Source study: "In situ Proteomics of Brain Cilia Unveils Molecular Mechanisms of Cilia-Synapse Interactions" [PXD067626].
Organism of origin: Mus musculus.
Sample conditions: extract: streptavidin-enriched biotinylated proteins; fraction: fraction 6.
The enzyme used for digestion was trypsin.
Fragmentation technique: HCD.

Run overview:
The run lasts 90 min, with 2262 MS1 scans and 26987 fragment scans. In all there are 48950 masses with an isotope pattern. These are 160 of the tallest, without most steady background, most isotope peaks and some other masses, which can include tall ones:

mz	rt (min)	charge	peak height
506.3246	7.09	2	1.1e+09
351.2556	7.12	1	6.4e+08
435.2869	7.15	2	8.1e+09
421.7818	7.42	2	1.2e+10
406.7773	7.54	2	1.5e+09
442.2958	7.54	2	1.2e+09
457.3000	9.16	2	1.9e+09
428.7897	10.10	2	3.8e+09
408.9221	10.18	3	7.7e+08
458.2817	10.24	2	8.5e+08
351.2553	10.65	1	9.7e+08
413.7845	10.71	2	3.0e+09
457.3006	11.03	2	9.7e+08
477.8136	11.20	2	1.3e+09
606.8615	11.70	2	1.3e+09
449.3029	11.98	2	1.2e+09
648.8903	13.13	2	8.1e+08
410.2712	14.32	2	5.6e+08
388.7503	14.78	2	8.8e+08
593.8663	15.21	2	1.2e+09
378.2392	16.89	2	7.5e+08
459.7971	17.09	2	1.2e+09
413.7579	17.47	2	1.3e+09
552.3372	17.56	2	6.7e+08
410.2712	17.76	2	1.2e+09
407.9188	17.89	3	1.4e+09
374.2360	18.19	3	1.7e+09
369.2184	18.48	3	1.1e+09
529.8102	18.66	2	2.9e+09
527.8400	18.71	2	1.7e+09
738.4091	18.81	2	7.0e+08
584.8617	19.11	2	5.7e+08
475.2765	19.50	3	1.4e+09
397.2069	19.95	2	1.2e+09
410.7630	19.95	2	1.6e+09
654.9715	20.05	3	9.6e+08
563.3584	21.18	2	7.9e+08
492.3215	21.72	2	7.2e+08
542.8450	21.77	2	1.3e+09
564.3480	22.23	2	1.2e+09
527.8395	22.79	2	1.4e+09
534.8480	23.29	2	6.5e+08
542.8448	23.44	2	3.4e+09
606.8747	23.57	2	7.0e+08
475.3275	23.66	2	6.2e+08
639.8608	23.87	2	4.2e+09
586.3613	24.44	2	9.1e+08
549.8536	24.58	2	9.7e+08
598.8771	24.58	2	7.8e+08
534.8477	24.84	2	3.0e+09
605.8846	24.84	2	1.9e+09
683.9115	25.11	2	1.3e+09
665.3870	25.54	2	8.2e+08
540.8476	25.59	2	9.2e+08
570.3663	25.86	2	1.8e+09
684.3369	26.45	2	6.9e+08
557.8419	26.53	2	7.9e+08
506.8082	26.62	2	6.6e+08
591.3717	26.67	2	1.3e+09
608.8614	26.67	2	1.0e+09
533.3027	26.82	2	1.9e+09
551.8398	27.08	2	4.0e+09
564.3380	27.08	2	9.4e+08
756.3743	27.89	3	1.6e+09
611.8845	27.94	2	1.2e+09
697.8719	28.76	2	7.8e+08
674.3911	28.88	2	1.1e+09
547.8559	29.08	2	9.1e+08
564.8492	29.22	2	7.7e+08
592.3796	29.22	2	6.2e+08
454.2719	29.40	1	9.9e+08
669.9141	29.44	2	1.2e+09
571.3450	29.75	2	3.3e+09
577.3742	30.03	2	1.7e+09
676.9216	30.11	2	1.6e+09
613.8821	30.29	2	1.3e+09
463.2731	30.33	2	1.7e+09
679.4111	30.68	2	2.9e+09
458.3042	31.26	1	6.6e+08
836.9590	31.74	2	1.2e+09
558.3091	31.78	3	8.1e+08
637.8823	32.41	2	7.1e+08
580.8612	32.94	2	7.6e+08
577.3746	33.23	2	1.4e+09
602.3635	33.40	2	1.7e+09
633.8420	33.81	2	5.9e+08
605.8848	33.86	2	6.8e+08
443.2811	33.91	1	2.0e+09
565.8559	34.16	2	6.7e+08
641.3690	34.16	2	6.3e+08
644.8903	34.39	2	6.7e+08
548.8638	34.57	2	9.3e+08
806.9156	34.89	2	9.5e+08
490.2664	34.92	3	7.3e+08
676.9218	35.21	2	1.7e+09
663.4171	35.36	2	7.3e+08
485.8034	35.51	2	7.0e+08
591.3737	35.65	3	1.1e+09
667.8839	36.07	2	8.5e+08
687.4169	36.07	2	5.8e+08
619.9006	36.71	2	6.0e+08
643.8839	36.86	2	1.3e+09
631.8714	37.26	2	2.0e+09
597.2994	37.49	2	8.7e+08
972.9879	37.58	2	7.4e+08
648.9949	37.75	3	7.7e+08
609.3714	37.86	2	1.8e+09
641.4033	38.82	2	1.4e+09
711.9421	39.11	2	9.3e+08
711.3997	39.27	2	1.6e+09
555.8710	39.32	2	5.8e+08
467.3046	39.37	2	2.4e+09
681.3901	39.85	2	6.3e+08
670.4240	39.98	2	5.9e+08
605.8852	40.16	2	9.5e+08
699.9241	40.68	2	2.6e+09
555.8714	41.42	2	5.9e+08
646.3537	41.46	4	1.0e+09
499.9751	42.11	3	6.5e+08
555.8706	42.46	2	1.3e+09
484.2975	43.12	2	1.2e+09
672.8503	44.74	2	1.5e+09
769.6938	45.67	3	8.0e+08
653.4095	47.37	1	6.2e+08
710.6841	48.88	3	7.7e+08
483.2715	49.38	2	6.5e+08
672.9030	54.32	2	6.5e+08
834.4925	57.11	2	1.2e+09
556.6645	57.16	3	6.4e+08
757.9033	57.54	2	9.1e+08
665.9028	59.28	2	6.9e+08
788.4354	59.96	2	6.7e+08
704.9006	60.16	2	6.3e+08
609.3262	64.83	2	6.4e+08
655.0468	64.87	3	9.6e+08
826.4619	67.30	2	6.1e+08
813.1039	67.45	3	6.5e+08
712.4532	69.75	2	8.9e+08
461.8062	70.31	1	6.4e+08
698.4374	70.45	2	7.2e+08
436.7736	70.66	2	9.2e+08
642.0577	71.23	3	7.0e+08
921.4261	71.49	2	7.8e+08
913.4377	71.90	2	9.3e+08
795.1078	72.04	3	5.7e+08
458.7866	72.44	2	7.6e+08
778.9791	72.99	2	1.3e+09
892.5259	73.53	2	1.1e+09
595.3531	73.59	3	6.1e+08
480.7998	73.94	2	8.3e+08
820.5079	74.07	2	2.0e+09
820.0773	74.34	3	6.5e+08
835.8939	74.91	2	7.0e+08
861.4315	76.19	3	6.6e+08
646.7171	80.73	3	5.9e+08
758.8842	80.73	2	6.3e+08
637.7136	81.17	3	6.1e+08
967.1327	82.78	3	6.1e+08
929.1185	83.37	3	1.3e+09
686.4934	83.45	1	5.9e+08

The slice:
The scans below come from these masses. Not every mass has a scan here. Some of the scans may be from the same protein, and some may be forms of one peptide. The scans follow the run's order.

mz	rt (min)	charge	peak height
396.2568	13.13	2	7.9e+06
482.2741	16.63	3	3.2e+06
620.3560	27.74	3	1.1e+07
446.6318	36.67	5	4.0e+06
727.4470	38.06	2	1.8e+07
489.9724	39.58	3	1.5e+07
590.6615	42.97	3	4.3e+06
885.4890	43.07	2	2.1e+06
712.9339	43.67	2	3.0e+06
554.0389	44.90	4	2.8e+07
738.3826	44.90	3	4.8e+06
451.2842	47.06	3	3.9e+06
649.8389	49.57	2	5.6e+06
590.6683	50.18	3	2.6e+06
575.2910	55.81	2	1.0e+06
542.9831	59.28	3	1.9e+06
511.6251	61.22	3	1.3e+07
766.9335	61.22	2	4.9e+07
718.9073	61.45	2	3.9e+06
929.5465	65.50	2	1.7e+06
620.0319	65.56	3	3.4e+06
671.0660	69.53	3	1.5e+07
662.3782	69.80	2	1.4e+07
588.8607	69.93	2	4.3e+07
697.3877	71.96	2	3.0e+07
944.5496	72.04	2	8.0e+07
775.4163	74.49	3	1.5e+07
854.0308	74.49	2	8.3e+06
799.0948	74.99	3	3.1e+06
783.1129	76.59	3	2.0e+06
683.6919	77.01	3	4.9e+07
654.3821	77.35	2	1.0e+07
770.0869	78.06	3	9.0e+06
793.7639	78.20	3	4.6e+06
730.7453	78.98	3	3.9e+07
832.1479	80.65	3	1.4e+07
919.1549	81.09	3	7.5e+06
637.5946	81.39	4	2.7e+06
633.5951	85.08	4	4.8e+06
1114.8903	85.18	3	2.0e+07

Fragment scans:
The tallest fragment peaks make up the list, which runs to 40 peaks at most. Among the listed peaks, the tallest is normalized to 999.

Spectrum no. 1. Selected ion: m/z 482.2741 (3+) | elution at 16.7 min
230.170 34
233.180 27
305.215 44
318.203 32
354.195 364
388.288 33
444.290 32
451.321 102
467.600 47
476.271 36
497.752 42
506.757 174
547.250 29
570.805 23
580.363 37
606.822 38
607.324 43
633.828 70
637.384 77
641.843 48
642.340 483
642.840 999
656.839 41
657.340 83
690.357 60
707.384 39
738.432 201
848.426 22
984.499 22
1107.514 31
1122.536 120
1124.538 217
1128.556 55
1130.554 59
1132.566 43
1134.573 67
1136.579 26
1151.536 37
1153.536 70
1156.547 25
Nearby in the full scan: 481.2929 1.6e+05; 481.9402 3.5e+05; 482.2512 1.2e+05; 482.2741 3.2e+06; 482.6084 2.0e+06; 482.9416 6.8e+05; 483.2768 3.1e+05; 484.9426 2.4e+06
What each peak is: 305.215 [intact tag], 354.195 [b3++], 451.321 [y1], 476.271 [prec-H2O+++], 497.752 [b6++], 580.363 [y2], 637.384 [y3], 690.357 [b3-NH3], 707.384 [b3], 738.432 [y4], 848.426 [b5-NH3], 984.499 [y6]
Peptide matches:
- [TMTpro]-RMN[Deamidated]TGEK[TMTpro] (0.99)
Source protein: Syntaxin-binding protein 1 (Stxbp1, O08599)

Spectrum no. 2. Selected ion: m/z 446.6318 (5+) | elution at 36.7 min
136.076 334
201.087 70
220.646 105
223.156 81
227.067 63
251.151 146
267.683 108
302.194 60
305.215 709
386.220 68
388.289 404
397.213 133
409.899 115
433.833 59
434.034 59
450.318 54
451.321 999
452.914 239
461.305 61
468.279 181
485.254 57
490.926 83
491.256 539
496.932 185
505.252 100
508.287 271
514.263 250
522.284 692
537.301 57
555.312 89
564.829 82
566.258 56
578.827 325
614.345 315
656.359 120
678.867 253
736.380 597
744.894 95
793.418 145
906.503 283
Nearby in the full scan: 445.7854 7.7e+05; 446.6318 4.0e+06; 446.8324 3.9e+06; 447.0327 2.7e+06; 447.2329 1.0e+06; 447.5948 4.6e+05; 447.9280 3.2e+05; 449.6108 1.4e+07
What each peak is: 136.076 [immonium Y], 201.087 [int AE], 223.156 [int HL-CO], 251.151 [int HL], 305.215 [intact tag], 386.220 [b7+++], 397.213 [b4++], 409.899 [b8+++], 433.833 [prec-CH4SO^5], 434.034 [prec-CH4SO^5 isotope], 451.321 [y1], 452.914 [b9+++], 468.279 [b1], 491.256 [b10+++], 522.284 [b6++], 537.301 [b2-H2O], 555.312 [b2], 578.827 [b7++], 614.345 [b8++], 656.359 [b3], 678.867 [b9++], 736.380 [b10++], 793.418 [b4], 906.503 [b5]
Peptide matches:
- [TMTpro]-YSTHLHLAEDC[Carbamidomethyl]M[Oxidation]K[TMTpro] (0.99)
Source protein: Syntaxin-binding protein 1 (Stxbp1, O08599)

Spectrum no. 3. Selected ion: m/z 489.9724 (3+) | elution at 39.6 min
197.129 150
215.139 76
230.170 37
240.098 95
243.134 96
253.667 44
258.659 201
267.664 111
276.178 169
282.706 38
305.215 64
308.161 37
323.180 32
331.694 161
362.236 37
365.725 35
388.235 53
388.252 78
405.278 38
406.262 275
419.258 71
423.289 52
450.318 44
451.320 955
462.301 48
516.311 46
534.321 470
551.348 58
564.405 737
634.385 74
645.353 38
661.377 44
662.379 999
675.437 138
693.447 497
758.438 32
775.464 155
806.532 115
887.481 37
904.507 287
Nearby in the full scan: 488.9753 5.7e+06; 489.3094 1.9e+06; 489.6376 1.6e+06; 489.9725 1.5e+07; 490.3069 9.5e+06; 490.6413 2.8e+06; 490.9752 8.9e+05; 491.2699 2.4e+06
What each peak is: 215.139 [int LE-CO], 243.134 [int LE], 282.706 [y2++], 305.215 [intact tag], 406.262 [b1], 451.320 [y1], 516.311 [b2-H2O], 534.321 [b2], 564.405 [y2], 634.385 [a3], 645.353 [b3-NH3], 662.379 [b3], 675.437 [y3-H2O], 693.447 [y3], 758.438 [b4-NH3], 775.464 [b4], 806.532 [y4], 887.481 [b5-NH3], 904.507 [b5]
Peptide matches:
- [TMTpro]-TQQLELK[TMTpro] (0.50)
- [TMTpro]-TQQLEIK[TMTpro] (0.50)
Source protein: MAP7 domain-containing protein 2 (Map7d2, A2AG50) (or a close relative)

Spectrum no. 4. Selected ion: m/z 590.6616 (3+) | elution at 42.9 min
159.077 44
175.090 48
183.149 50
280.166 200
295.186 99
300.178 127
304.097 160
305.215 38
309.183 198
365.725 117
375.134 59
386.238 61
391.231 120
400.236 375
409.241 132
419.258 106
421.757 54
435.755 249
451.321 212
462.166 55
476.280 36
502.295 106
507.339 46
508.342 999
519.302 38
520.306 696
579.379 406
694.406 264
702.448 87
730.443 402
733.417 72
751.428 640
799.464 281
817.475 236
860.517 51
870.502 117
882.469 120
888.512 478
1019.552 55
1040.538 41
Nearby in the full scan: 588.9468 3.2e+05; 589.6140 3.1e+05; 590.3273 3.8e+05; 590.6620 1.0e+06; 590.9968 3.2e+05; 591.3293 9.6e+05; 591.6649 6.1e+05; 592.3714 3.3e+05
What each peak is: 159.077 [int SA], 304.097 [int MGD], 305.215 [intact tag], 375.134 [int AMGD], 419.258 [b1], 451.321 [y1], 502.295 [b2-H2O], 508.342 [y2], 520.306 [b2], 579.379 [y3], 694.406 [y4], 702.448 [a4], 730.443 [b4], 733.417 [y5-H2O], 751.428 [y5], 799.464 [b5-H2O], 817.475 [b5], 860.517 [a6], 870.502 [b6-H2O], 882.469 [y6], 888.512 [b6], 1019.552 [b7], 1040.538 [y8]
Peptide matches:
- [TMTpro]-NTPISAMGDAGK[TMTpro] (0.99)
Source protein: MAP7 domain-containing protein 2 (Map7d2, A2AG50)

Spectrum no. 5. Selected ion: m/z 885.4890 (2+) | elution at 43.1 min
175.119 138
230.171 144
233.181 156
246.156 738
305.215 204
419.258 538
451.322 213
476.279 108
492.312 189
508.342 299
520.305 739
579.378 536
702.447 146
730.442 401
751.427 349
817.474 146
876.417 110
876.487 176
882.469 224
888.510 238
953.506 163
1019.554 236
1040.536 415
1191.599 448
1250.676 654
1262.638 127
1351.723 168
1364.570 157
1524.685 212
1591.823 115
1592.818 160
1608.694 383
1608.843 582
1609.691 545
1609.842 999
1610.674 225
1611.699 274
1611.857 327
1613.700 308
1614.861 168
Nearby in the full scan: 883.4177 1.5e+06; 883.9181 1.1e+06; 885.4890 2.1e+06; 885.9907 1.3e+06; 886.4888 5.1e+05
Same neutral mass as scan 4, in a different charge state and at about the same time. Shared peaks include that scan's b6, b7, y1, y2, y3, y5, y6 and y8.
What each peak is: 305.215 [intact tag], 419.258 [b1], 451.322 [y1], 492.312 [a2], 508.342 [y2], 520.305 [b2], 579.378 [y3], 702.447 [a4], 730.442 [b4], 751.427 [y5], 817.474 [b5], 876.487 [prec-H2O++], 882.469 [y6], 888.510 [b6], 953.506 [y7], 1019.554 [b7], 1040.536 [y8], 1191.599 [b9], 1250.676 [y10], 1262.638 [b10], 1351.723 [y11]
Peptide matches:
- [TMTpro]-NTPISAMGDAGK[TMTpro] (0.99)
Source protein: MAP7 domain-containing protein 2 (Map7d2, A2AG50)

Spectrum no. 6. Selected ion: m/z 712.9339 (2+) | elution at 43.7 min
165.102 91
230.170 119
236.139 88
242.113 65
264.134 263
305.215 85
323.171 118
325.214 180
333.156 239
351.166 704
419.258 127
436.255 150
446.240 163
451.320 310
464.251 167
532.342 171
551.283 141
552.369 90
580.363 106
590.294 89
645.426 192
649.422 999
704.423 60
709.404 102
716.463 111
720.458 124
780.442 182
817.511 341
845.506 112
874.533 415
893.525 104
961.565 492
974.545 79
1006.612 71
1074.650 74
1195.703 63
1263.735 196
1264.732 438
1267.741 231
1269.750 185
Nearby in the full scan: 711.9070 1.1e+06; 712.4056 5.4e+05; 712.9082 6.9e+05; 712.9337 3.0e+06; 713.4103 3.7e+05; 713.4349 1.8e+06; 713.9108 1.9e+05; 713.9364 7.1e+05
What each peak is: 305.215 [intact tag], 419.258 [b1], 451.320 [y1], 532.342 [b2], 580.363 [y2], 645.426 [b3], 704.423 [prec-NH3++], 709.404 [y3], 716.463 [b4], 780.442 [y4], 817.511 [a5], 845.506 [b5], 893.525 [y5], 974.545 [b6], 1006.612 [y6]
Peptide matches:
- [TMTpro]-NLLAEEK[TMTpro] (0.99)
Source protein: V-type proton ATPase subunit D (Atp6v1d, P57746)

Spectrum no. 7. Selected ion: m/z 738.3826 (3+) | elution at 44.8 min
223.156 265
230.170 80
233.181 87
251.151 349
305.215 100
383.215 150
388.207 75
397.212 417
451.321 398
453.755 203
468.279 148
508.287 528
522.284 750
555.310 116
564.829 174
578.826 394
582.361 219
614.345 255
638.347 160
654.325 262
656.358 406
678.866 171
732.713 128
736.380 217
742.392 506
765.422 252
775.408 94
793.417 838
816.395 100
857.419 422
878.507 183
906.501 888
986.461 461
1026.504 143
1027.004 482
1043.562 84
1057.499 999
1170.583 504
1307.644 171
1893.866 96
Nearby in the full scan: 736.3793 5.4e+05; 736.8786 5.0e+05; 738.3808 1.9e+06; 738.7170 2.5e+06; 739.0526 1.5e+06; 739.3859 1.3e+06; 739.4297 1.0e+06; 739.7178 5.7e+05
Compared with scan 2, this peptide measures about 16.00 Da lighter. The peaks in common include that scan's b4++, b5, b6++, b7++, b8++, b9++, b10++ and y1.
What each peak is: 223.156 [int HL-CO], 251.151 [int HL], 305.215 [intact tag], 388.207 [b4-H2O++], 397.212 [b4++], 451.321 [y1], 453.755 [b5++], 468.279 [b1], 522.284 [b6++], 555.310 [b2], 578.826 [b7++], 582.361 [y2], 614.345 [b8++], 638.347 [b3-H2O], 654.325 [y8++], 656.358 [b3], 678.866 [b9++], 732.713 [prec-NH3+++], 736.380 [b10++], 742.392 [y3], 765.422 [a4], 775.408 [b4-H2O], 793.417 [b4], 816.395 [b11++], 857.419 [y4], 878.507 [a5], 906.501 [b5], 986.461 [y5], 1043.562 [b6], 1057.499 [y6], 1170.583 [y7], 1307.644 [y8]
Peptide matches:
- [TMTpro]-YSTHLHLAEDC[Carbamidomethyl]MK[TMTpro] (0.99)
Source protein: Syntaxin-binding protein 1 (Stxbp1, O08599)

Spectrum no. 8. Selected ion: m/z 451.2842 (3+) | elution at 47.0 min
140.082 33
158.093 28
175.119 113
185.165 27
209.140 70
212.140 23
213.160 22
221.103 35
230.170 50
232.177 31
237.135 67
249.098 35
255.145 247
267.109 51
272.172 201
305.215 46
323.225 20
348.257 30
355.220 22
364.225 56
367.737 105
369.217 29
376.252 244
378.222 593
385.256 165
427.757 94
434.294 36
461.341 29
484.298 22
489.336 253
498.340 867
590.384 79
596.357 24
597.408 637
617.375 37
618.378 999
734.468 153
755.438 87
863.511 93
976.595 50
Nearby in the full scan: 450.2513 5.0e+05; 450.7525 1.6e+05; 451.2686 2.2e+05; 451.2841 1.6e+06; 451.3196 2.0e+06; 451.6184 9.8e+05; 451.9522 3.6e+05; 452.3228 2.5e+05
What each peak is: 158.093 [y1-NH3], 175.119 [y1], 185.165 [int VI-CO], 209.140 [int HV-CO], 213.160 [int VI], 237.135 [int HV], 249.098 [int EH-H2O], 255.145 [y2-NH3], 267.109 [int EH], 272.172 [y2], 305.215 [intact tag], 348.257 [a1], 367.737 [y6++], 369.217 [b4-H2O++], 376.252 [b1], 378.222 [b4++], 385.256 [y3], 427.757 [b5++], 461.341 [a2], 484.298 [b6++], 489.336 [b2], 498.340 [y4], 590.384 [a3], 597.408 [y5], 618.378 [b3], 734.468 [y6], 755.438 [b4], 863.511 [y7], 976.595 [y8]
Peptide matches:
- [TMTpro]-AIEHVIIPR (0.99)
Source protein: V-type proton ATPase subunit D (Atp6v1d, P57746)

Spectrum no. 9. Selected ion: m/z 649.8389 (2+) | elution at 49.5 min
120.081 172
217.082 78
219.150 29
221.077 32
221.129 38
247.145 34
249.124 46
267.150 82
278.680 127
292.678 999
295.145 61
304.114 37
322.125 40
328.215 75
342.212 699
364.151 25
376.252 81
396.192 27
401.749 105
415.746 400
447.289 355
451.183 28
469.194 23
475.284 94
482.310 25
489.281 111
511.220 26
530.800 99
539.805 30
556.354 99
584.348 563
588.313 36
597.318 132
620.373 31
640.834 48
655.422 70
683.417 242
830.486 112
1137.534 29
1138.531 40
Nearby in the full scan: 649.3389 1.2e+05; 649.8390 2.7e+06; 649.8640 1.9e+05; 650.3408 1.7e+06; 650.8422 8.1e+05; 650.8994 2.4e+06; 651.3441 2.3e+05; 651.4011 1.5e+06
What each peak is: 120.081 [immonium F], 217.082 [int TD], 219.150 [int VF-CO], 221.077 [y2], 221.129 [int FT-CO], 247.145 [int VF], 249.124 [int FT], 267.150 [int FF-CO], 295.145 [int FF], 304.114 [y3-H2O], 322.125 [y3], 342.212 [b4++], 364.151 [int FTD], 376.252 [b1], 396.192 [int FFT], 415.746 [b5++], 447.289 [b2], 451.183 [y4-H2O], 469.194 [y4], 489.281 [b6++], 511.220 [int FFTD], 530.800 [b7-H2O++], 539.805 [b7++], 556.354 [a3], 584.348 [b3], 588.313 [b8-H2O++], 597.318 [b8++], 640.834 [prec-H2O++], 655.422 [a4], 683.417 [b4], 830.486 [b5]
Peptide matches:
- [TMTpro]-AAHVFFTDS (0.99)
Source protein: Syntaxin-binding protein 1 (Stxbp1, O08599)

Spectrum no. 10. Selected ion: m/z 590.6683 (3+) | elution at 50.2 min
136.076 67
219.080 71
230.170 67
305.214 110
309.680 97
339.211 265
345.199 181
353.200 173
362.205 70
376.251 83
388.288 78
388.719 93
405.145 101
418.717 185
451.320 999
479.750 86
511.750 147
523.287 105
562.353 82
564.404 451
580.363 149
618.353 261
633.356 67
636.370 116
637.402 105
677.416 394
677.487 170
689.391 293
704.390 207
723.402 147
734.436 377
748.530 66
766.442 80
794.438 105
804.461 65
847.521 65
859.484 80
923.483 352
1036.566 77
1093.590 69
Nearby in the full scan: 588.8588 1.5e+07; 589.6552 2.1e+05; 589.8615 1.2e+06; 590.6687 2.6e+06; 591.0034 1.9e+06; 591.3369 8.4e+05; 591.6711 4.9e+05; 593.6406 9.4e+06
What each peak is: 305.214 [intact tag], 339.211 [y3++], 376.251 [b1], 451.320 [y1], 523.287 [b2], 562.353 [y2-H2O], 580.363 [y2], 636.370 [b3], 677.416 [y3], 723.402 [b4], 734.436 [y4], 766.442 [a5], 794.438 [b5], 847.521 [y5], 859.484 [b6-CH4SO], 923.483 [b6], 1036.566 [b7], 1093.590 [b8]
Peptide matches:
- [TMTpro]-AM[Oxidation]LSAELGPEK[TMTpro] (0.99)
Source protein: Ras and Rab interactor 1 (Rin1, Q921Q7)

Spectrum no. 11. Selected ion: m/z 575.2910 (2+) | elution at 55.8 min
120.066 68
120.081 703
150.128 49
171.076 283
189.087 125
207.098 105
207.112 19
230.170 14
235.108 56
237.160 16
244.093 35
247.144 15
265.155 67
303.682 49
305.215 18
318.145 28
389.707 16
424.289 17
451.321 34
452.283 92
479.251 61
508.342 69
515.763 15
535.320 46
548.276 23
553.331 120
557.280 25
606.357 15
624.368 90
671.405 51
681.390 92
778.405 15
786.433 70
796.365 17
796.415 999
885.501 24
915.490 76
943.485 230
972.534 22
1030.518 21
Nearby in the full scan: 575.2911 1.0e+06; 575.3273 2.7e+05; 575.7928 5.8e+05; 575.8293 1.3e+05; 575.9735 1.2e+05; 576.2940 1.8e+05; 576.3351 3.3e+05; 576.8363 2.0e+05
What each peak is: 120.066 [y1], 120.081 [immonium F], 189.087 [y2-H2O], 207.098 [y2], 207.112 [int FS-CO], 235.108 [int FS], 244.093 [int AGD], 305.215 [intact tag], 424.289 [a1], 452.283 [b1], 535.320 [b2-H2O], 553.331 [b2], 606.357 [b3-H2O], 624.368 [b3], 681.390 [b4], 778.405 [b5-H2O], 796.415 [b5], 915.490 [a6], 943.485 [b6], 1030.518 [b7]
Peptide matches:
- [TMTpro]-FTAGDFST (0.99)
Source protein: V-type proton ATPase subunit D (Atp6v1d, P57746)

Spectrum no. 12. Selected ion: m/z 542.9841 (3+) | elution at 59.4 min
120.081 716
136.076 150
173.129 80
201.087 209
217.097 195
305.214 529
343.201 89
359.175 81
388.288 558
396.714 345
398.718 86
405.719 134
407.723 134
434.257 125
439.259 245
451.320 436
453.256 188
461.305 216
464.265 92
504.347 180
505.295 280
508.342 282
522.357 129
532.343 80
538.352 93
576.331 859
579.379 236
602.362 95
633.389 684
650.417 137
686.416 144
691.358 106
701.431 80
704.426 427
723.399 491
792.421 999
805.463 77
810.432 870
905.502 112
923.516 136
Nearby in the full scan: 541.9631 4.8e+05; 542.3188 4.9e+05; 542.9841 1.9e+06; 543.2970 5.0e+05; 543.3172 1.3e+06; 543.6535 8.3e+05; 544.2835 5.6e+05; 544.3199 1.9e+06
What each peak is: 120.081 [immonium F], 305.214 [intact tag], 434.257 [b1], 451.320 [y1], 504.347 [y2-H2O], 505.295 [b2], 522.357 [y2], 576.331 [b3], 633.389 [y3], 686.416 [y4-H2O], 704.426 [y4], 723.399 [b4], 792.421 [b5-H2O], 810.432 [b5], 905.502 [b6-H2O], 923.516 [b6]
Peptide matches:
- [TMTpro]-EAAFSLAE[Dehydrated]AK[TMTpro] (0.90)
Source protein: V-type proton ATPase subunit D (Atp6v1d, P57746)

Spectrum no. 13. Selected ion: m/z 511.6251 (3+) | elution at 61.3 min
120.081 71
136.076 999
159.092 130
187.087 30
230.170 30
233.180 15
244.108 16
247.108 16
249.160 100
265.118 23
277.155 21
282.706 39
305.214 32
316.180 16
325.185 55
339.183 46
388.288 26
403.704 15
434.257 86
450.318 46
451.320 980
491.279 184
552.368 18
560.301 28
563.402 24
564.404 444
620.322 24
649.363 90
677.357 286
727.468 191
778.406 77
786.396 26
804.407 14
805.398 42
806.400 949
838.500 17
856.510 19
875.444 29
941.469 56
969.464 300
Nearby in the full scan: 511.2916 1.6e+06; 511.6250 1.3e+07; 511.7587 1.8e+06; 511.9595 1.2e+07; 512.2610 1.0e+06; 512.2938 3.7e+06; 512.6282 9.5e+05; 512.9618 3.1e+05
What each peak is: 136.076 [immonium Y], 159.092 [immonium W], 244.108 [int GW], 249.160 [int YL-CO], 277.155 [int YL], 282.706 [y2++], 305.214 [intact tag], 434.257 [b1], 451.320 [y1], 491.279 [b2], 564.404 [y2], 649.363 [a3], 677.357 [b3], 727.468 [y3], 778.406 [a4], 806.400 [b4], 838.500 [y4-H2O], 856.510 [y4], 941.469 [a5], 969.464 [b5]
Peptide matches:
- [TMTpro]-EGWEYLK[TMTpro] (0.99)
Source protein: MICOS complex subunit MIC13 (Micos13, Q8R404)

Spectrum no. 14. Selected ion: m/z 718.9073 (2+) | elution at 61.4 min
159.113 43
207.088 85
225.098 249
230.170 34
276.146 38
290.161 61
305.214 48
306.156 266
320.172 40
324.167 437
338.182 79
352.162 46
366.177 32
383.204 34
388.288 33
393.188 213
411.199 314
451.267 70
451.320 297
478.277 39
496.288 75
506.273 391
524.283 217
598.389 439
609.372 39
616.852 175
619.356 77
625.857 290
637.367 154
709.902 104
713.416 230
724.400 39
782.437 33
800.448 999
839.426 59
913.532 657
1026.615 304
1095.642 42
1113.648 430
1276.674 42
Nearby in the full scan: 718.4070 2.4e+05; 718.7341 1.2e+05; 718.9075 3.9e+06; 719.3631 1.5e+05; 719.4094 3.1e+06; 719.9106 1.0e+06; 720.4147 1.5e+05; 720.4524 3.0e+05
What each peak is: 159.113 [a2], 207.088 [int HS-H2O], 225.098 [int HS], 305.214 [intact tag], 306.156 [b3-H2O], 320.172 [int HSL-H2O], 324.167 [b3], 338.182 [int HSL], 383.204 [a4], 393.188 [b4-H2O], 411.199 [b4], 451.267 [int HSLI], 451.320 [y1], 496.288 [a5], 506.273 [b5-H2O], 524.283 [b5], 598.389 [y2], 609.372 [a6], 616.852 [y8-H2O++], 619.356 [b6-H2O], 625.857 [y8++], 637.367 [b6], 709.902 [prec-H2O++], 713.416 [y3], 724.400 [b7], 782.437 [y4-H2O], 800.448 [y4], 839.426 [b8], 913.532 [y5], 1026.615 [y6], 1095.642 [y7-H2O], 1113.648 [y7]
Peptide matches:
- SVHSLISDFK[TMTpro] (0.99)
Source protein: Syntaxin-binding protein 1 (Stxbp1, O08599)

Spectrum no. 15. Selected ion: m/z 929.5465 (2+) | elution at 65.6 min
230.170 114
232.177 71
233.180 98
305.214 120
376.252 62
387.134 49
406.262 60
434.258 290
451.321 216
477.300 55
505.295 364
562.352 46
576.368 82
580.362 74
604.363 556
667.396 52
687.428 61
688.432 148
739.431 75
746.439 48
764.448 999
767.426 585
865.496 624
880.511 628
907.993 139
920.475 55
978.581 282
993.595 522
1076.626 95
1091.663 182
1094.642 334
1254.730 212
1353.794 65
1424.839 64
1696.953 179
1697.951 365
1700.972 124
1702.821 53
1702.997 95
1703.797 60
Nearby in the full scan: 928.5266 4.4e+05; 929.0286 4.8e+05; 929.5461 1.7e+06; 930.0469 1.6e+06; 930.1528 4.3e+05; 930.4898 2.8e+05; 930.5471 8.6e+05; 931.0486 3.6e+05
What each peak is: 305.214 [intact tag], 406.262 [a1], 434.258 [b1], 451.321 [y1], 477.300 [a2], 505.295 [b2], 562.352 [y2-H2O], 576.368 [a3], 580.362 [y2], 604.363 [b3], 667.396 [y3], 739.431 [a4], 746.439 [y4-H2O], 764.448 [y4], 767.426 [b4], 865.496 [y5], 880.511 [b5], 978.581 [y6], 993.595 [b6], 1076.626 [b7-H2O], 1091.663 [y7], 1094.642 [b7], 1254.730 [y8], 1353.794 [y9], 1424.839 [y10]
Peptide matches:
- [TMTpro]-EAVYLITPSEK[TMTpro] (0.99)
Source protein: Syntaxin-binding protein 1 (Stxbp1, O08599)

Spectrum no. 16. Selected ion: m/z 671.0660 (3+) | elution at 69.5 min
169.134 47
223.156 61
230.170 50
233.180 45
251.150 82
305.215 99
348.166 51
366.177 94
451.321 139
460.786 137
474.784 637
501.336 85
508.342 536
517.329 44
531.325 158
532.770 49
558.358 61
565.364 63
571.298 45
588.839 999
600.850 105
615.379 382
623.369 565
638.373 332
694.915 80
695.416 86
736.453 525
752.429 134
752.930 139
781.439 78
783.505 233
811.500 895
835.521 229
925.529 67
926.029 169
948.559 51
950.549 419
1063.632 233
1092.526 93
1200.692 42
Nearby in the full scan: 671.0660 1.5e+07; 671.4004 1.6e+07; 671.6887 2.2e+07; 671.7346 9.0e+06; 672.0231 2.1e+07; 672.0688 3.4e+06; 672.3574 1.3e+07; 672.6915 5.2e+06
What each peak is: 223.156 [int HL-CO], 251.150 [int HL], 305.215 [intact tag], 366.177 [int HLD], 451.321 [y1], 474.784 [b7++], 501.336 [b2], 508.342 [y2], 531.325 [b8++], 558.358 [b3], 588.839 [b9++], 600.850 [y8++], 615.379 [b4], 623.369 [y3], 638.373 [b10++], 694.915 [b11++], 695.416 [b11++ isotope], 736.453 [y4], 752.429 [b12++], 752.930 [b12++ isotope], 783.505 [a6], 811.500 [b6], 835.521 [y5], 948.559 [b7], 950.549 [y6], 1063.632 [y7], 1200.692 [y8]
Peptide matches:
- [TMTpro]-PVGGPVHLDVLDGK[TMTpro] (0.99)
Source protein: MAP7 domain-containing protein 2 (Map7d2, A2AG50)

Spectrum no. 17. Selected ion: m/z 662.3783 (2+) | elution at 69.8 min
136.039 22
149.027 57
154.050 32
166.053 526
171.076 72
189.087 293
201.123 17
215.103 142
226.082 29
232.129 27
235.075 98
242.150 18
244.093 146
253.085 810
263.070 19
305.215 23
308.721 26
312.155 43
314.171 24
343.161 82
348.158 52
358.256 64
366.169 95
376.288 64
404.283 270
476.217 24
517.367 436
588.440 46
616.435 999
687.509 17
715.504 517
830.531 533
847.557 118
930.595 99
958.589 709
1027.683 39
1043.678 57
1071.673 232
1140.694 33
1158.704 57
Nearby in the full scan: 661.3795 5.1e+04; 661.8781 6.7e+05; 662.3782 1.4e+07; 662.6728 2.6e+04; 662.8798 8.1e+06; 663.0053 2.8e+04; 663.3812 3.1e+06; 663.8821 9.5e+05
What each peak is: 166.053 [y1], 189.087 [y2-CH4SO], 201.123 [int LS], 215.103 [int VD], 235.075 [y2-H2O], 242.150 [int QL], 244.093 [int DQ], 253.085 [y2], 305.215 [intact tag], 314.171 [int VVD], 343.161 [int VDQ], 348.158 [y3-H2O], 366.169 [y3], 376.288 [a1], 404.283 [b1], 476.217 [y4-H2O], 517.367 [b2], 588.440 [a3], 616.435 [b3], 687.509 [a4], 715.504 [b4], 830.531 [b5], 930.595 [a6], 958.589 [b6], 1043.678 [a7], 1071.673 [b7], 1140.694 [b8-H2O], 1158.704 [b8]
Peptide matches:
- [TMTpro]-VLVVDQLSM[Oxidation] (0.99)
Source protein: Syntaxin-binding protein 1 (Stxbp1, O08599)

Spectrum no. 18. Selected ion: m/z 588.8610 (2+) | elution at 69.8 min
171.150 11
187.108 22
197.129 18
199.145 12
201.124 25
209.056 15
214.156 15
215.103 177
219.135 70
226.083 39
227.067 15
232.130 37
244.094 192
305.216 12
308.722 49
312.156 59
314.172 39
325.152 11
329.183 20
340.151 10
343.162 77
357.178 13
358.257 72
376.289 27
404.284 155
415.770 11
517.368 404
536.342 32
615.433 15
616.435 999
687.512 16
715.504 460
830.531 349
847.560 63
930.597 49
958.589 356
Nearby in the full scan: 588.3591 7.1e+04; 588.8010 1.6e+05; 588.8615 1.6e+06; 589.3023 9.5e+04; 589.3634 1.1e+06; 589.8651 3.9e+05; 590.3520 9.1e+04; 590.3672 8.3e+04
Against scan 17, the neutral mass is about 147.03 Da lighter. Recurring here: scan 17's b1, b2, b3, b4, b5 and b6. Moved by the same mass: scan 17's y3 to 219.135 (y2 here).
What each peak is: 171.150 [int VV-CO], 187.108 [int VD-CO], 199.145 [int VV], 201.124 [y2-H2O], 215.103 [int VD], 219.135 [y2], 244.094 [int DQ], 305.216 [intact tag], 314.172 [int VVD], 329.183 [y3-H2O], 343.162 [int VDQ], 357.178 [int DQL], 376.289 [a1], 404.284 [b1], 517.368 [b2], 616.435 [b3], 687.512 [a4], 715.504 [b4], 830.531 [b5], 930.597 [a6], 958.589 [b6]
Peptide matches:
- [TMTpro]-VLVVDQLS (0.99)
Source protein: Syntaxin-binding protein 1 (Stxbp1, O08599)

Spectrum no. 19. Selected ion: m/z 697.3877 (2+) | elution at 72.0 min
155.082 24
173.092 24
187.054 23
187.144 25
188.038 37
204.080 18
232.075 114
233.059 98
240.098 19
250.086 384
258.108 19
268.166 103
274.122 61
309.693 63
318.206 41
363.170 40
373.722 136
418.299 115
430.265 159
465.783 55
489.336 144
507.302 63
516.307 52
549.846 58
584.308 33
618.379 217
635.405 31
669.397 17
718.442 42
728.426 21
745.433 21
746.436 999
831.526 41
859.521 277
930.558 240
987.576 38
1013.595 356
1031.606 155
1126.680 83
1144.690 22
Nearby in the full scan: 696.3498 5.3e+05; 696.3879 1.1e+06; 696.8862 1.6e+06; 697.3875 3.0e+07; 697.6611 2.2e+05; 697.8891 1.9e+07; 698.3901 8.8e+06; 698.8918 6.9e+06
What each peak is: 155.082 [int AT-H2O], 173.092 [int AT], 232.075 [y2-H2O], 240.098 [int EQ-H2O], 250.086 [y2], 258.108 [int EQ], 274.122 [int LC[Carbamidomethyl]], 363.170 [y3], 418.299 [b1], 489.336 [b2], 618.379 [b3], 718.442 [a4], 728.426 [b4-H2O], 746.436 [b4], 831.526 [a5], 859.521 [b5], 930.558 [b6], 1013.595 [b7-H2O], 1031.606 [b7], 1126.680 [b8-H2O], 1144.690 [b8]
Peptide matches:
- [TMTpro]-LAEQIATLC[Carbamidomethyl]A (0.99)
Source protein: Syntaxin-binding protein 1 (Stxbp1, O08599)

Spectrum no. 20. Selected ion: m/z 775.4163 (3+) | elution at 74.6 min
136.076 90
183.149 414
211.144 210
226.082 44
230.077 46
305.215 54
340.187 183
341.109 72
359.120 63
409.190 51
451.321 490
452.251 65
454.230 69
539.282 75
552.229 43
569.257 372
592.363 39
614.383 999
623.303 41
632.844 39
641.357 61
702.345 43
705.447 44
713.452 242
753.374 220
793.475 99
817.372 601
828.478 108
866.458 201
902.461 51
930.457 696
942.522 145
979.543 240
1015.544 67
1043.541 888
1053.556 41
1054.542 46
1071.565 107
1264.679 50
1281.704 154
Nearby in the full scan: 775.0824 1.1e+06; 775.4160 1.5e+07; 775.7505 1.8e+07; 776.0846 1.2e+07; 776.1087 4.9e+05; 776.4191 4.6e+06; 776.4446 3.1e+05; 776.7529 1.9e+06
What each peak is: 136.076 [immonium Y], 183.149 [int LP-CO], 211.144 [int LP], 230.077 [int ND], 305.215 [intact tag], 340.187 [int PIE], 341.109 [int END-H2O], 359.120 [int END], 451.321 [y1], 452.251 [b1], 454.230 [int PIEN], 539.282 [b2], 569.257 [int PIEND], 614.383 [y2], 632.844 [y8-NH3++], 641.357 [y8++], 702.345 [b3], 713.452 [y3], 753.374 [b4-CH4SO], 817.372 [b4], 828.478 [y4], 866.458 [b5-CH4SO], 902.461 [a5], 930.457 [b5], 942.522 [y5], 979.543 [b6-CH4SO], 1015.544 [a6], 1043.541 [b6], 1053.556 [y6-H2O], 1054.542 [y6-NH3], 1071.565 [y6], 1264.679 [y8-NH3], 1281.704 [y8]
Peptide matches:
- [TMTpro]-M[Oxidation]SYDLLPIENDVYK[TMTpro] (0.99)
Source protein: Syntaxin-binding protein 1 (Stxbp1, O08599)

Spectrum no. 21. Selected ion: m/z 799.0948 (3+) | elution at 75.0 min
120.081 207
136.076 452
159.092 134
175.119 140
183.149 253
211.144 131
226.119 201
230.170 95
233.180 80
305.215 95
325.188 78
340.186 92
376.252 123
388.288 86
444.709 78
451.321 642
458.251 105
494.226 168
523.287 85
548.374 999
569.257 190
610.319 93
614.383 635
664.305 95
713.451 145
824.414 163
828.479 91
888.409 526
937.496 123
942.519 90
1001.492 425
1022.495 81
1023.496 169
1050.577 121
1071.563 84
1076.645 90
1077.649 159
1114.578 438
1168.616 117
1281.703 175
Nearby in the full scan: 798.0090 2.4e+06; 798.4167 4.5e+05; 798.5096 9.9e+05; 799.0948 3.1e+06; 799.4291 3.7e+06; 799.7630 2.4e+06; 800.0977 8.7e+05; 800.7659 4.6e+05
Compared with scan 20, the neutral mass is about 71.04 Da heavier. Recurring here: that scan's y1, y2, y3, y4, y5, y6 and y8. Moved by the same mass: scan 20's b1 to 523.287 (b2 here), b2 to 610.319 (b3 here), b4 to 888.409 (b5 here), b5 to 1001.492 (b6 here), b6 to 1114.578 (b7 here).
What each peak is: 136.076 [immonium Y], 183.149 [int LP-CO], 211.144 [int LP], 305.215 [intact tag], 340.186 [int PIE], 376.252 [b1], 451.321 [y1], 523.287 [b2], 569.257 [int PIEND], 610.319 [b3], 614.383 [y2], 713.451 [y3], 824.414 [b5-CH4SO], 828.479 [y4], 888.409 [b5], 937.496 [b6-CH4SO], 942.519 [y5], 1001.492 [b6], 1050.577 [b7-CH4SO], 1071.563 [y6], 1114.578 [b7], 1281.703 [y8]
Peptide matches:
- [TMTpro]-AM[Oxidation]SYDLLPIENDVYK[TMTpro] (0.99)
Source protein: Syntaxin-binding protein 1 (Stxbp1, O08599)

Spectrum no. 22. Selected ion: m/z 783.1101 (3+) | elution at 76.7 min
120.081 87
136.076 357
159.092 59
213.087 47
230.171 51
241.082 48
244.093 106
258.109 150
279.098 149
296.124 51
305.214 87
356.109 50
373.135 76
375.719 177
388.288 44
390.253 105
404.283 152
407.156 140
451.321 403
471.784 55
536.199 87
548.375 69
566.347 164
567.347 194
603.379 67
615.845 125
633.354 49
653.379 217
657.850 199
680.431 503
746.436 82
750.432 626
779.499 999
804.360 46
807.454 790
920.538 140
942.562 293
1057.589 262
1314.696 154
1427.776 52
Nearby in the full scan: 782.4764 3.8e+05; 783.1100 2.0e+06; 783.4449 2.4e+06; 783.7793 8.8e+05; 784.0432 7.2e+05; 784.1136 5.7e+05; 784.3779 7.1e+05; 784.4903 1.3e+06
What each peak is: 136.076 [immonium Y], 244.093 [int DQ], 258.109 [int QE], 279.098 [int YD], 305.214 [intact tag], 373.135 [int DQE], 375.719 [y4++], 404.283 [b1], 407.156 [int YDQ], 451.321 [y1], 536.199 [int YDQE], 566.347 [y2], 567.347 [b2], 653.379 [y3], 680.431 [b3], 750.432 [y4], 779.499 [b4], 807.454 [y5], 920.538 [y6], 942.562 [b5], 1057.589 [b6], 1314.696 [b8], 1427.776 [b9]
Peptide matches:
- [TMTpro]-VYLVYDQELLGPSDK[TMTpro] (0.99)
Source protein: MICOS complex subunit MIC13 (Micos13, Q8R404)

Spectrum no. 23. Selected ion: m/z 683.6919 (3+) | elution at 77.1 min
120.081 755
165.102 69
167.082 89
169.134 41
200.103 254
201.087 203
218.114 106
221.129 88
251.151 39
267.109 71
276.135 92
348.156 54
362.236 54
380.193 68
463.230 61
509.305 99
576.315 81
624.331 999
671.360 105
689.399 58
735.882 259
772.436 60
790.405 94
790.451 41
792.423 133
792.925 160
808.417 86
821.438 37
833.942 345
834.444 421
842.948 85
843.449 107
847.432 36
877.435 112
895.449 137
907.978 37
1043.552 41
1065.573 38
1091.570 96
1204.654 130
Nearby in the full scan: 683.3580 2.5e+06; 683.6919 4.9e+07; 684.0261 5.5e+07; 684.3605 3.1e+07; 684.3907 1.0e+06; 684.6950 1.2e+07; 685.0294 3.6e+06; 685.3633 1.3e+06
What each peak is: 120.081 [immonium F], 200.103 [y2-H2O], 201.087 [y2-NH3], 218.114 [y2], 251.151 [int LH], 267.109 [int HE], 276.135 [int FQ], 348.156 [y3-NH3], 362.236 [b1], 380.193 [int LHE], 509.305 [b2], 576.315 [int PVLHE], 624.331 [b3], 671.360 [b10++], 689.399 [int PVLHEL], 735.882 [b11++], 790.405 [b5-H2O], 792.423 [b12++], 792.925 [b12++ isotope], 808.417 [b5], 833.942 [b13-H2O++], 834.444 [b13-H2O++ isotope], 842.948 [b13++], 843.449 [b13++ isotope], 877.435 [b6-H2O], 895.449 [b6], 1091.570 [b8], 1204.654 [b9]
Peptide matches:
- [TMTpro]-GFDPSSPVLHELTFQA (0.99)
Source protein: Syntaxin-binding protein 1 (Stxbp1, O08599)

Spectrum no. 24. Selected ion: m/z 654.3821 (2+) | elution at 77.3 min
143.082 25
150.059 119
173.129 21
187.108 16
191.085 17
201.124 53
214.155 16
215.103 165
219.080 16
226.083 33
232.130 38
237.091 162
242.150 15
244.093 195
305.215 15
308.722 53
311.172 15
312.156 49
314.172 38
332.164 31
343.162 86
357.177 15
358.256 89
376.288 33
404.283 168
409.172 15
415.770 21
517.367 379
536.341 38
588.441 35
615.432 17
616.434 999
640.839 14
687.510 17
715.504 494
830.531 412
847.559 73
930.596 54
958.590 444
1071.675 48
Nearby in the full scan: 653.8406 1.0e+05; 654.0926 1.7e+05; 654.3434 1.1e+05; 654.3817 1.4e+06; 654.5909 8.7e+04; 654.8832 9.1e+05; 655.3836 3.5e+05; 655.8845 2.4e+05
Against scan 17, this peptide measures about 15.99 Da lighter. Shared peaks include that scan's b1, b2, b3, b4, b5, b6 and b7. Moved by the same mass: that scan's y1 to 150.059, y2 to 237.091.
What each peak is: 150.059 [y1], 173.129 [int LS-CO], 187.108 [int VD-CO], 201.124 [int LS], 214.155 [int QL-CO], 215.103 [int VD], 219.080 [y2-H2O], 237.091 [y2], 242.150 [int QL], 244.093 [int DQ], 305.215 [intact tag], 314.172 [int VVD], 332.164 [y3-H2O], 343.162 [int VDQ], 357.177 [int DQL], 376.288 [a1], 404.283 [b1], 517.367 [b2], 588.441 [a3], 616.434 [b3], 687.510 [a4], 715.504 [b4], 830.531 [b5], 930.596 [a6], 958.590 [b6], 1071.675 [b7]
Peptide matches:
- [TMTpro]-VLVVDQLSM (0.99)
Source protein: Syntaxin-binding protein 1 (Stxbp1, O08599)

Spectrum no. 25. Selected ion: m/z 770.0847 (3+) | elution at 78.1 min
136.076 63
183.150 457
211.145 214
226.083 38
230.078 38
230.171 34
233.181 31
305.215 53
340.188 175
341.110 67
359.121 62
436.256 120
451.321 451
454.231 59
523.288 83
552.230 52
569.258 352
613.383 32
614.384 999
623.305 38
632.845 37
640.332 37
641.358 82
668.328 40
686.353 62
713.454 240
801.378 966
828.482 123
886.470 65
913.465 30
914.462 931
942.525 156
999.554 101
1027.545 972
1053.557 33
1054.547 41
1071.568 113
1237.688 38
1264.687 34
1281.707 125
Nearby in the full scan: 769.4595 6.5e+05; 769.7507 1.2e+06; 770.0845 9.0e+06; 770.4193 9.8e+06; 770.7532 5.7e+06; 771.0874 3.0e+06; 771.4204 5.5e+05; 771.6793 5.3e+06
Relative to scan 20, the neutral mass is about 15.99 Da lighter. Shared peaks include scan 20's y1, y2, y3, y4, y5, y6, y8 and y8++. Moved by the same mass: that scan's b1 to 436.256, b2 to 523.288, b3 to 686.353, b4 to 801.378, b5 to 914.462.
What each peak is: 136.076 [immonium Y], 183.150 [int LP-CO], 211.145 [int LP], 230.078 [int ND], 305.215 [intact tag], 340.188 [int PIE], 341.110 [int END-H2O], 359.121 [int END], 436.256 [b1], 451.321 [y1], 454.231 [int PIEN], 523.288 [b2], 569.258 [int PIEND], 614.384 [y2], 632.845 [y8-NH3++], 641.358 [y8++], 668.328 [int PIENDV], 686.353 [b3], 713.454 [y3], 801.378 [b4], 828.482 [y4], 886.470 [a5], 914.462 [b5], 942.525 [y5], 999.554 [a6], 1027.545 [b6], 1053.557 [y6-H2O], 1054.547 [y6-NH3], 1071.568 [y6], 1237.688 [b8], 1264.687 [y8-NH3], 1281.707 [y8]
Peptide matches:
- [TMTpro]-MSYDLLPIENDVYK[TMTpro] (0.99)
Source protein: Syntaxin-binding protein 1 (Stxbp1, O08599)

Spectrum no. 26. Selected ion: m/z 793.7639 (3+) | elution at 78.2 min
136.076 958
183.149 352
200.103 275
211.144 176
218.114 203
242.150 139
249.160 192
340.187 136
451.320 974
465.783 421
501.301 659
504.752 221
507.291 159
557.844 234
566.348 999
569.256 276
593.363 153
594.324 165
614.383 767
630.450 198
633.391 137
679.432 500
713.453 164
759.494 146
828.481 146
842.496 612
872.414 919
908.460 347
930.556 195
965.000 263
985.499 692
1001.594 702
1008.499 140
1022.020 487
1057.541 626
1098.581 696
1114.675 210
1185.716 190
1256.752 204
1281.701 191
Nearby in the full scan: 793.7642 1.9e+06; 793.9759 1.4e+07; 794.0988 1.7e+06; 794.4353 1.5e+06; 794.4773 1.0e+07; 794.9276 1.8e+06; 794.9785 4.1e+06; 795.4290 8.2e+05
Compared with scan 21, the neutral mass is about 15.99 Da lighter. The peaks in common include that scan's y1, y2, y3, y4 and y8. Shifted by that mass: that scan's b2 to 507.291, b3 to 594.324, b5 to 872.414, b6 to 985.499, b7 to 1098.581.
What each peak is: 136.076 [immonium Y], 340.187 [int PIE], 451.320 [y1], 507.291 [b2], 569.256 [int PIEND], 594.324 [b3], 614.383 [y2], 713.453 [y3], 828.481 [y4], 872.414 [b5], 985.499 [b6], 1098.581 [b7], 1281.701 [y8]
Peptide matches:
- [TMTpro]-AMSYDLLPIENDVYK[TMTpro] (0.99)
Source protein: Syntaxin-binding protein 1 (Stxbp1, O08599)

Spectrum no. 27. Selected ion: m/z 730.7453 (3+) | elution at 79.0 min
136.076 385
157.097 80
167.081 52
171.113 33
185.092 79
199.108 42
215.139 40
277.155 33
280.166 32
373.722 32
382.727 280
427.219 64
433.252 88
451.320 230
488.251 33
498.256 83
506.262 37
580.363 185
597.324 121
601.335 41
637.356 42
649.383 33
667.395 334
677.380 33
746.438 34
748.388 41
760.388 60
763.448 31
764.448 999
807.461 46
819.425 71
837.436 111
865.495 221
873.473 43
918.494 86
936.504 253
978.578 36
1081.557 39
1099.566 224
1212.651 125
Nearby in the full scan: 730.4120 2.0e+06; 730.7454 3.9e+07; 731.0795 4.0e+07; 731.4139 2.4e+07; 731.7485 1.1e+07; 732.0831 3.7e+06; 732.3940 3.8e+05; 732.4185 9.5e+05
Compared with scan 15, this peptide measures about 332.14 Da heavier. Recurring here: that scan's y1, y2, y3, y4, y5 and y6. Moved by the same mass: that scan's b2 to 837.436 (b8 here), b3 to 936.504 (b9 here), b4 to 1099.566 (b10 here), b5 to 1212.651 (b11 here).
What each peak is: 136.076 [immonium Y], 157.097 [int PS-CO], 167.081 [int PS-H2O], 171.113 [int AV], 185.092 [int PS], 199.108 [a2], 215.139 [int IT], 277.155 [int YL], 373.722 [y4-H2O++], 382.727 [y4++], 427.219 [int PSLE], 433.252 [y5++], 451.320 [y1], 498.256 [int PSLEA], 506.262 [b5-H2O], 580.363 [y2], 597.324 [int PSLEAV], 637.356 [b6], 649.383 [y3-H2O], 667.395 [y3], 746.438 [y4-H2O], 748.388 [b7-H2O], 764.448 [y4], 819.425 [b8-H2O], 837.436 [b8], 865.495 [y5], 918.494 [b9-H2O], 936.504 [b9], 978.578 [y6], 1081.557 [b10-H2O], 1099.566 [b10], 1212.651 [b11]
Peptide matches:
- EPLPSLEAVYLITPSEK[TMTpro] (0.99)
Source protein: Syntaxin-binding protein 1 (Stxbp1, O08599)

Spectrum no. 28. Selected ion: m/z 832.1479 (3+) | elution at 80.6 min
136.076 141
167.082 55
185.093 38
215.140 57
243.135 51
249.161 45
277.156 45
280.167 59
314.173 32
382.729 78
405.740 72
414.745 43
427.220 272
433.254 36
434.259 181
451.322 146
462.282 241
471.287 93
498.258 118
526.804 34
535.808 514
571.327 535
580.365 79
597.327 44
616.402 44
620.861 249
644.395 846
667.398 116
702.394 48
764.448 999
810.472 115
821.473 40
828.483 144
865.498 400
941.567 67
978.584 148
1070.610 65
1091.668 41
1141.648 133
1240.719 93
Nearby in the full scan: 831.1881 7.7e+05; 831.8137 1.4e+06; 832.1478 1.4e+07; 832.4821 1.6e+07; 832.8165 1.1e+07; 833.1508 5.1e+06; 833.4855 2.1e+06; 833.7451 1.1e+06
Compared with scan 27, this peptide measures about 304.21 Da heavier. Recurring here: that scan's y1, y2, y3, y4, y4++, y5, y5++ and y6. Shifted by that mass: scan 27's b6 to 941.567, b8 to 1141.648, b9 to 1240.719.
What each peak is: 136.076 [immonium Y], 167.082 [int PS-H2O], 185.093 [int PS], 215.140 [int IT], 243.135 [int LE], 249.161 [int YL-CO], 277.156 [int YL], 314.173 [int LEA], 382.729 [y4++], 427.220 [int PSLE], 433.254 [y5++], 434.259 [b1], 451.322 [y1], 498.258 [int PSLEA], 580.365 [y2], 597.327 [int PSLEAV], 616.402 [a3], 644.395 [b3], 667.398 [y3], 764.448 [y4], 810.472 [b5-H2O], 828.483 [b5], 865.498 [y5], 941.567 [b6], 978.584 [y6], 1070.610 [b7], 1091.668 [y7], 1141.648 [b8], 1240.719 [b9]
Peptide matches:
- [TMTpro]-EPLPSLEAVYLITPSEK[TMTpro] (0.99)
Source protein: Syntaxin-binding protein 1 (Stxbp1, O08599)

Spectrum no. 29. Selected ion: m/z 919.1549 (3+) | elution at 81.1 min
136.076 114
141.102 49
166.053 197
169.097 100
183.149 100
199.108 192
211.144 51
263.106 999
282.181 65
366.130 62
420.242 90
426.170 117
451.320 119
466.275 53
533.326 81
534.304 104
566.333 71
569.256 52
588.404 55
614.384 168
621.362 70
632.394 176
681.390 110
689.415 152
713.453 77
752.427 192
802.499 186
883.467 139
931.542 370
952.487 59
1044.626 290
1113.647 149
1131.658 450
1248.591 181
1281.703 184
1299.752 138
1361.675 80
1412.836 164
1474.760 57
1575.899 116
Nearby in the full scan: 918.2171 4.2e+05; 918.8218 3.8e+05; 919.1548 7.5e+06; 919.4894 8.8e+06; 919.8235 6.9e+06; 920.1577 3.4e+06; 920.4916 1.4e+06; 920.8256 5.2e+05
Compared with scan 26, the neutral mass is about 376.17 Da heavier. The peaks in common include scan 26's y1, y2, y3 and y8. Moved by the same mass: scan 26's b2 to 883.467 (b5 here), b5 to 1248.591 (b8 here), b6 to 1361.675 (b9 here), b7 to 1474.760 (b10 here).
What each peak is: 136.076 [immonium Y], 366.130 [int SYD], 451.320 [y1], 569.256 [int PIEND], 614.384 [y2], 681.390 [b3], 713.453 [y3], 752.427 [b4], 883.467 [b5], 952.487 [b6-H2O], 1248.591 [b8], 1281.703 [y8], 1361.675 [b9], 1474.760 [b10]
Peptide matches:
- [TMTpro]-TFQAMSYDLLPIENDVYK[TMTpro] (0.99)
Source protein: Syntaxin-binding protein 1 (Stxbp1, O08599)

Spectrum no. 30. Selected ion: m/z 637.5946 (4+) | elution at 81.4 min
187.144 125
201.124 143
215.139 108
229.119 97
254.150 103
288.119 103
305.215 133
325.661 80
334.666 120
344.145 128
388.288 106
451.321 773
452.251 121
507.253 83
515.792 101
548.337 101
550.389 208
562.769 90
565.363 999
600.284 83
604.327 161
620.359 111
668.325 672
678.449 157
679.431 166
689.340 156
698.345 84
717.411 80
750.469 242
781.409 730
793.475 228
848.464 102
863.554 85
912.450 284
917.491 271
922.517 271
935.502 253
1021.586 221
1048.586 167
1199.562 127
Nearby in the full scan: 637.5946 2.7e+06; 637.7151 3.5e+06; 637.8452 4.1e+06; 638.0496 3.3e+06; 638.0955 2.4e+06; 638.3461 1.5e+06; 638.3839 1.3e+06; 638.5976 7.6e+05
What each peak is: 187.144 [int IT-CO], 201.124 [int DI-CO], 215.139 [int IT], 229.119 [int DI], 288.119 [int TEG], 305.215 [intact tag], 344.145 [int VED], 451.321 [y1], 452.251 [b1], 548.337 [y2-NH3], 565.363 [y2], 604.327 [b3-CH4SO], 668.325 [b3], 678.449 [y3], 717.411 [b4-CH4SO], 781.409 [b4], 793.475 [y4], 912.450 [b5], 922.517 [y5], 1021.586 [y6], 1199.562 [b8]
Peptide matches:
- [TMTpro]-M[Oxidation]TDIMTEGITIVEDINK[TMTpro] (0.99)
Source protein: Syntaxin-binding protein 1 (Stxbp1, O08599)

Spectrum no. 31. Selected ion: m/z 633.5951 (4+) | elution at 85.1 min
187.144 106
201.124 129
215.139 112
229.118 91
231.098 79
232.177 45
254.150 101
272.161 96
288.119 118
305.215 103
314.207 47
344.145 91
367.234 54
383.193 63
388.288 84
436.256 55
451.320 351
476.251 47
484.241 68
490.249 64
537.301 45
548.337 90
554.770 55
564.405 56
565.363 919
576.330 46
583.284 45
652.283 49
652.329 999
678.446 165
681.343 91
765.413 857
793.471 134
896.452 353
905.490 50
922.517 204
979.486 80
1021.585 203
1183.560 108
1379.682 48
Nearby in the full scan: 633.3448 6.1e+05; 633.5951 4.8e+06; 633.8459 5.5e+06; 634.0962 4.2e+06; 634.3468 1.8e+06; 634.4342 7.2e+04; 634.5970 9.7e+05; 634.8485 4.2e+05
Against scan 30, this peptide measures about 16.00 Da lighter. Shared peaks include that scan's y1, y2, y3, y4, y5 and y6. Shifted by that mass: that scan's b1 to 436.256, b3 to 652.329, b4 to 765.413, b5 to 896.452, b8 to 1183.560.
What each peak is: 187.144 [int IT-CO], 201.124 [int DI-CO], 215.139 [int IT], 229.118 [int DI], 231.098 [int TE], 254.150 [int GIT-H2O], 272.161 [int GIT], 288.119 [int TEG], 305.215 [intact tag], 314.207 [int TIV], 344.145 [int VED], 436.256 [b1], 451.320 [y1], 537.301 [b2], 548.337 [y2-NH3], 565.363 [y2], 652.329 [b3], 678.446 [y3], 765.413 [b4], 793.471 [y4], 896.452 [b5], 905.490 [y5-NH3], 922.517 [y5], 979.486 [b6-H2O], 1021.585 [y6], 1183.560 [b8], 1379.682 [b10-H2O]
Peptide matches:
- [TMTpro]-MTDIMTEGITIVEDINK[TMTpro] (0.99)
Source protein: Syntaxin-binding protein 1 (Stxbp1, O08599)

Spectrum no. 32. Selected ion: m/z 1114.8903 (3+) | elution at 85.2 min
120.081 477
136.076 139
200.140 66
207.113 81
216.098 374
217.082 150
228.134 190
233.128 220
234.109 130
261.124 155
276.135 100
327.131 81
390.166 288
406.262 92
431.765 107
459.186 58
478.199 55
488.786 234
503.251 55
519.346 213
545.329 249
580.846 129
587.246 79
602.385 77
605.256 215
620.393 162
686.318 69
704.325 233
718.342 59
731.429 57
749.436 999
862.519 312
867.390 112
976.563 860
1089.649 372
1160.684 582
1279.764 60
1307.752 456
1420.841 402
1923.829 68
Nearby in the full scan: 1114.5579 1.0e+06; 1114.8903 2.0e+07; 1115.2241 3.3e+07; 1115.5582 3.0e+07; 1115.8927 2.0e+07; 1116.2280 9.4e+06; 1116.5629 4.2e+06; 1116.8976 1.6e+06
What each peak is: 120.081 [immonium F], 136.076 [immonium Y], 200.140 [int IN-CO], 216.098 [y2-H2O], 217.082 [y2-NH3], 228.134 [int IN], 233.128 [int PY-CO], 234.109 [y2], 261.124 [int PY], 276.135 [int FQ], 390.166 [int PYE], 406.262 [b1], 503.251 [int LPYE], 519.346 [b2], 602.385 [b3-H2O], 605.256 [int PYESQ], 620.393 [b3], 704.325 [int PYESQV], 731.429 [b4-H2O], 749.436 [b4], 862.519 [b5], 976.563 [b6], 1089.649 [b7], 1160.684 [b8], 1279.764 [a9], 1307.752 [b9], 1420.841 [b10]
Peptide matches:
- [TMTpro]-TLTEINIAFLPYESQVYSLDSADSFQS (0.90)
Source protein: Syntaxin-binding protein 1 (Stxbp1, O08599)

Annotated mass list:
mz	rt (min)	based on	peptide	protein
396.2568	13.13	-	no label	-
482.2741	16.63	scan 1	[TMTpro]-RMN[Deamidated]TGEK[TMTpro]	Stxbp1
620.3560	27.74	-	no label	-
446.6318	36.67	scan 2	[TMTpro]-YSTHLHLAEDC[Carbamidomethyl]M[Oxidation]K[TMTpro]	Stxbp1
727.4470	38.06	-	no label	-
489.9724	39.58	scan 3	[TMTpro]-TQQLELK[TMTpro] (I or L uncertain)	Map7d2 (or a close relative)
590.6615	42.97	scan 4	[TMTpro]-NTPISAMGDAGK[TMTpro]	Map7d2
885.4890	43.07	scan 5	[TMTpro]-NTPISAMGDAGK[TMTpro]	Map7d2
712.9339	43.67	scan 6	[TMTpro]-NLLAEEK[TMTpro]	Atp6v1d
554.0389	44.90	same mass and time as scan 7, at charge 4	[TMTpro]-YSTHLHLAEDC[Carbamidomethyl]MK[TMTpro]	Stxbp1
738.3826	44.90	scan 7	[TMTpro]-YSTHLHLAEDC[Carbamidomethyl]MK[TMTpro]	Stxbp1
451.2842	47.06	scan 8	[TMTpro]-AIEHVIIPR	Atp6v1d
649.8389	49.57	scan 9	[TMTpro]-AAHVFFTDS	Stxbp1
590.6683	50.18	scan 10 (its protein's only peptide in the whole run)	[TMTpro]-AM[Oxidation]LSAELGPEK[TMTpro]	Rin1 (rests on one peptide)
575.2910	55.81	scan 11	[TMTpro]-FTAGDFST	Atp6v1d
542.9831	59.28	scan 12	[TMTpro]-EAAFSLAE[Dehydrated]AK[TMTpro]	Atp6v1d
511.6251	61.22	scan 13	[TMTpro]-EGWEYLK[TMTpro]	Micos13
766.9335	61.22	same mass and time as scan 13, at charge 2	[TMTpro]-EGWEYLK[TMTpro]	Micos13
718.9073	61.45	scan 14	SVHSLISDFK[TMTpro]	Stxbp1
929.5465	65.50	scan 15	[TMTpro]-EAVYLITPSEK[TMTpro]	Stxbp1
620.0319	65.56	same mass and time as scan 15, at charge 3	[TMTpro]-EAVYLITPSEK[TMTpro]	Stxbp1
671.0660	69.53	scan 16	[TMTpro]-PVGGPVHLDVLDGK[TMTpro]	Map7d2
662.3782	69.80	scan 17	[TMTpro]-VLVVDQLSM[Oxidation]	Stxbp1
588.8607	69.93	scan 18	[TMTpro]-VLVVDQLS	Stxbp1
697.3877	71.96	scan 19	[TMTpro]-LAEQIATLC[Carbamidomethyl]A	Stxbp1
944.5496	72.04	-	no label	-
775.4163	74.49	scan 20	[TMTpro]-M[Oxidation]SYDLLPIENDVYK[TMTpro]	Stxbp1
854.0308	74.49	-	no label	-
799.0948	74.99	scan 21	[TMTpro]-AM[Oxidation]SYDLLPIENDVYK[TMTpro]	Stxbp1
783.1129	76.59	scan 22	[TMTpro]-VYLVYDQELLGPSDK[TMTpro]	Micos13
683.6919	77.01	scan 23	[TMTpro]-GFDPSSPVLHELTFQA	Stxbp1
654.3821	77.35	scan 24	[TMTpro]-VLVVDQLSM	Stxbp1
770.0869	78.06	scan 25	[TMTpro]-MSYDLLPIENDVYK[TMTpro]	Stxbp1
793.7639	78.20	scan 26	[TMTpro]-AMSYDLLPIENDVYK[TMTpro]	Stxbp1
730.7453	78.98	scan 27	EPLPSLEAVYLITPSEK[TMTpro]	Stxbp1
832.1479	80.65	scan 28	[TMTpro]-EPLPSLEAVYLITPSEK[TMTpro]	Stxbp1
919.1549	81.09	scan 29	[TMTpro]-TFQAMSYDLLPIENDVYK[TMTpro]	Stxbp1
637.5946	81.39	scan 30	[TMTpro]-M[Oxidation]TDIMTEGITIVEDINK[TMTpro]	Stxbp1
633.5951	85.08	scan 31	[TMTpro]-MTDIMTEGITIVEDINK[TMTpro]	Stxbp1
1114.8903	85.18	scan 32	[TMTpro]-TLTEINIAFLPYESQVYSLDSADSFQS	Stxbp1

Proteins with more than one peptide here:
- Scans 1, 2, 7, 9, 14, 15, 17, 18, 19, 20, 21, 23, 24, 25, 26, 27, 28, 29, 30, 31 and 32: 15 peptides of Syntaxin-binding protein 1 (Stxbp1, O08599). These scans cover residues 30-38, 47-63, 66-92, 101-109, 129-155, 172-181, 236-265, 315-321 and 344-356 of its 594 residues.
- Scans 3, 4, 5 and 16: 3 peptides of MAP7 domain-containing protein 2 (Map7d2, A2AG50). These scans cover residues 160-166, 274-285 and 669-682 of its 781 residues. 1 of the peptides could also come from a close relative.
- Scans 6, 8, 11 and 12: 4 peptides of V-type proton ATPase subunit D (Atp6v1d, P57746). These scans cover residues 64-81, 171-179 and 234-240 of its 247 residues.
- Scans 13 and 22: 2 peptides of MICOS complex subunit MIC13 (Micos13, Q8R404). These scans cover residues 22-36 and 109-115 of its 119 residues.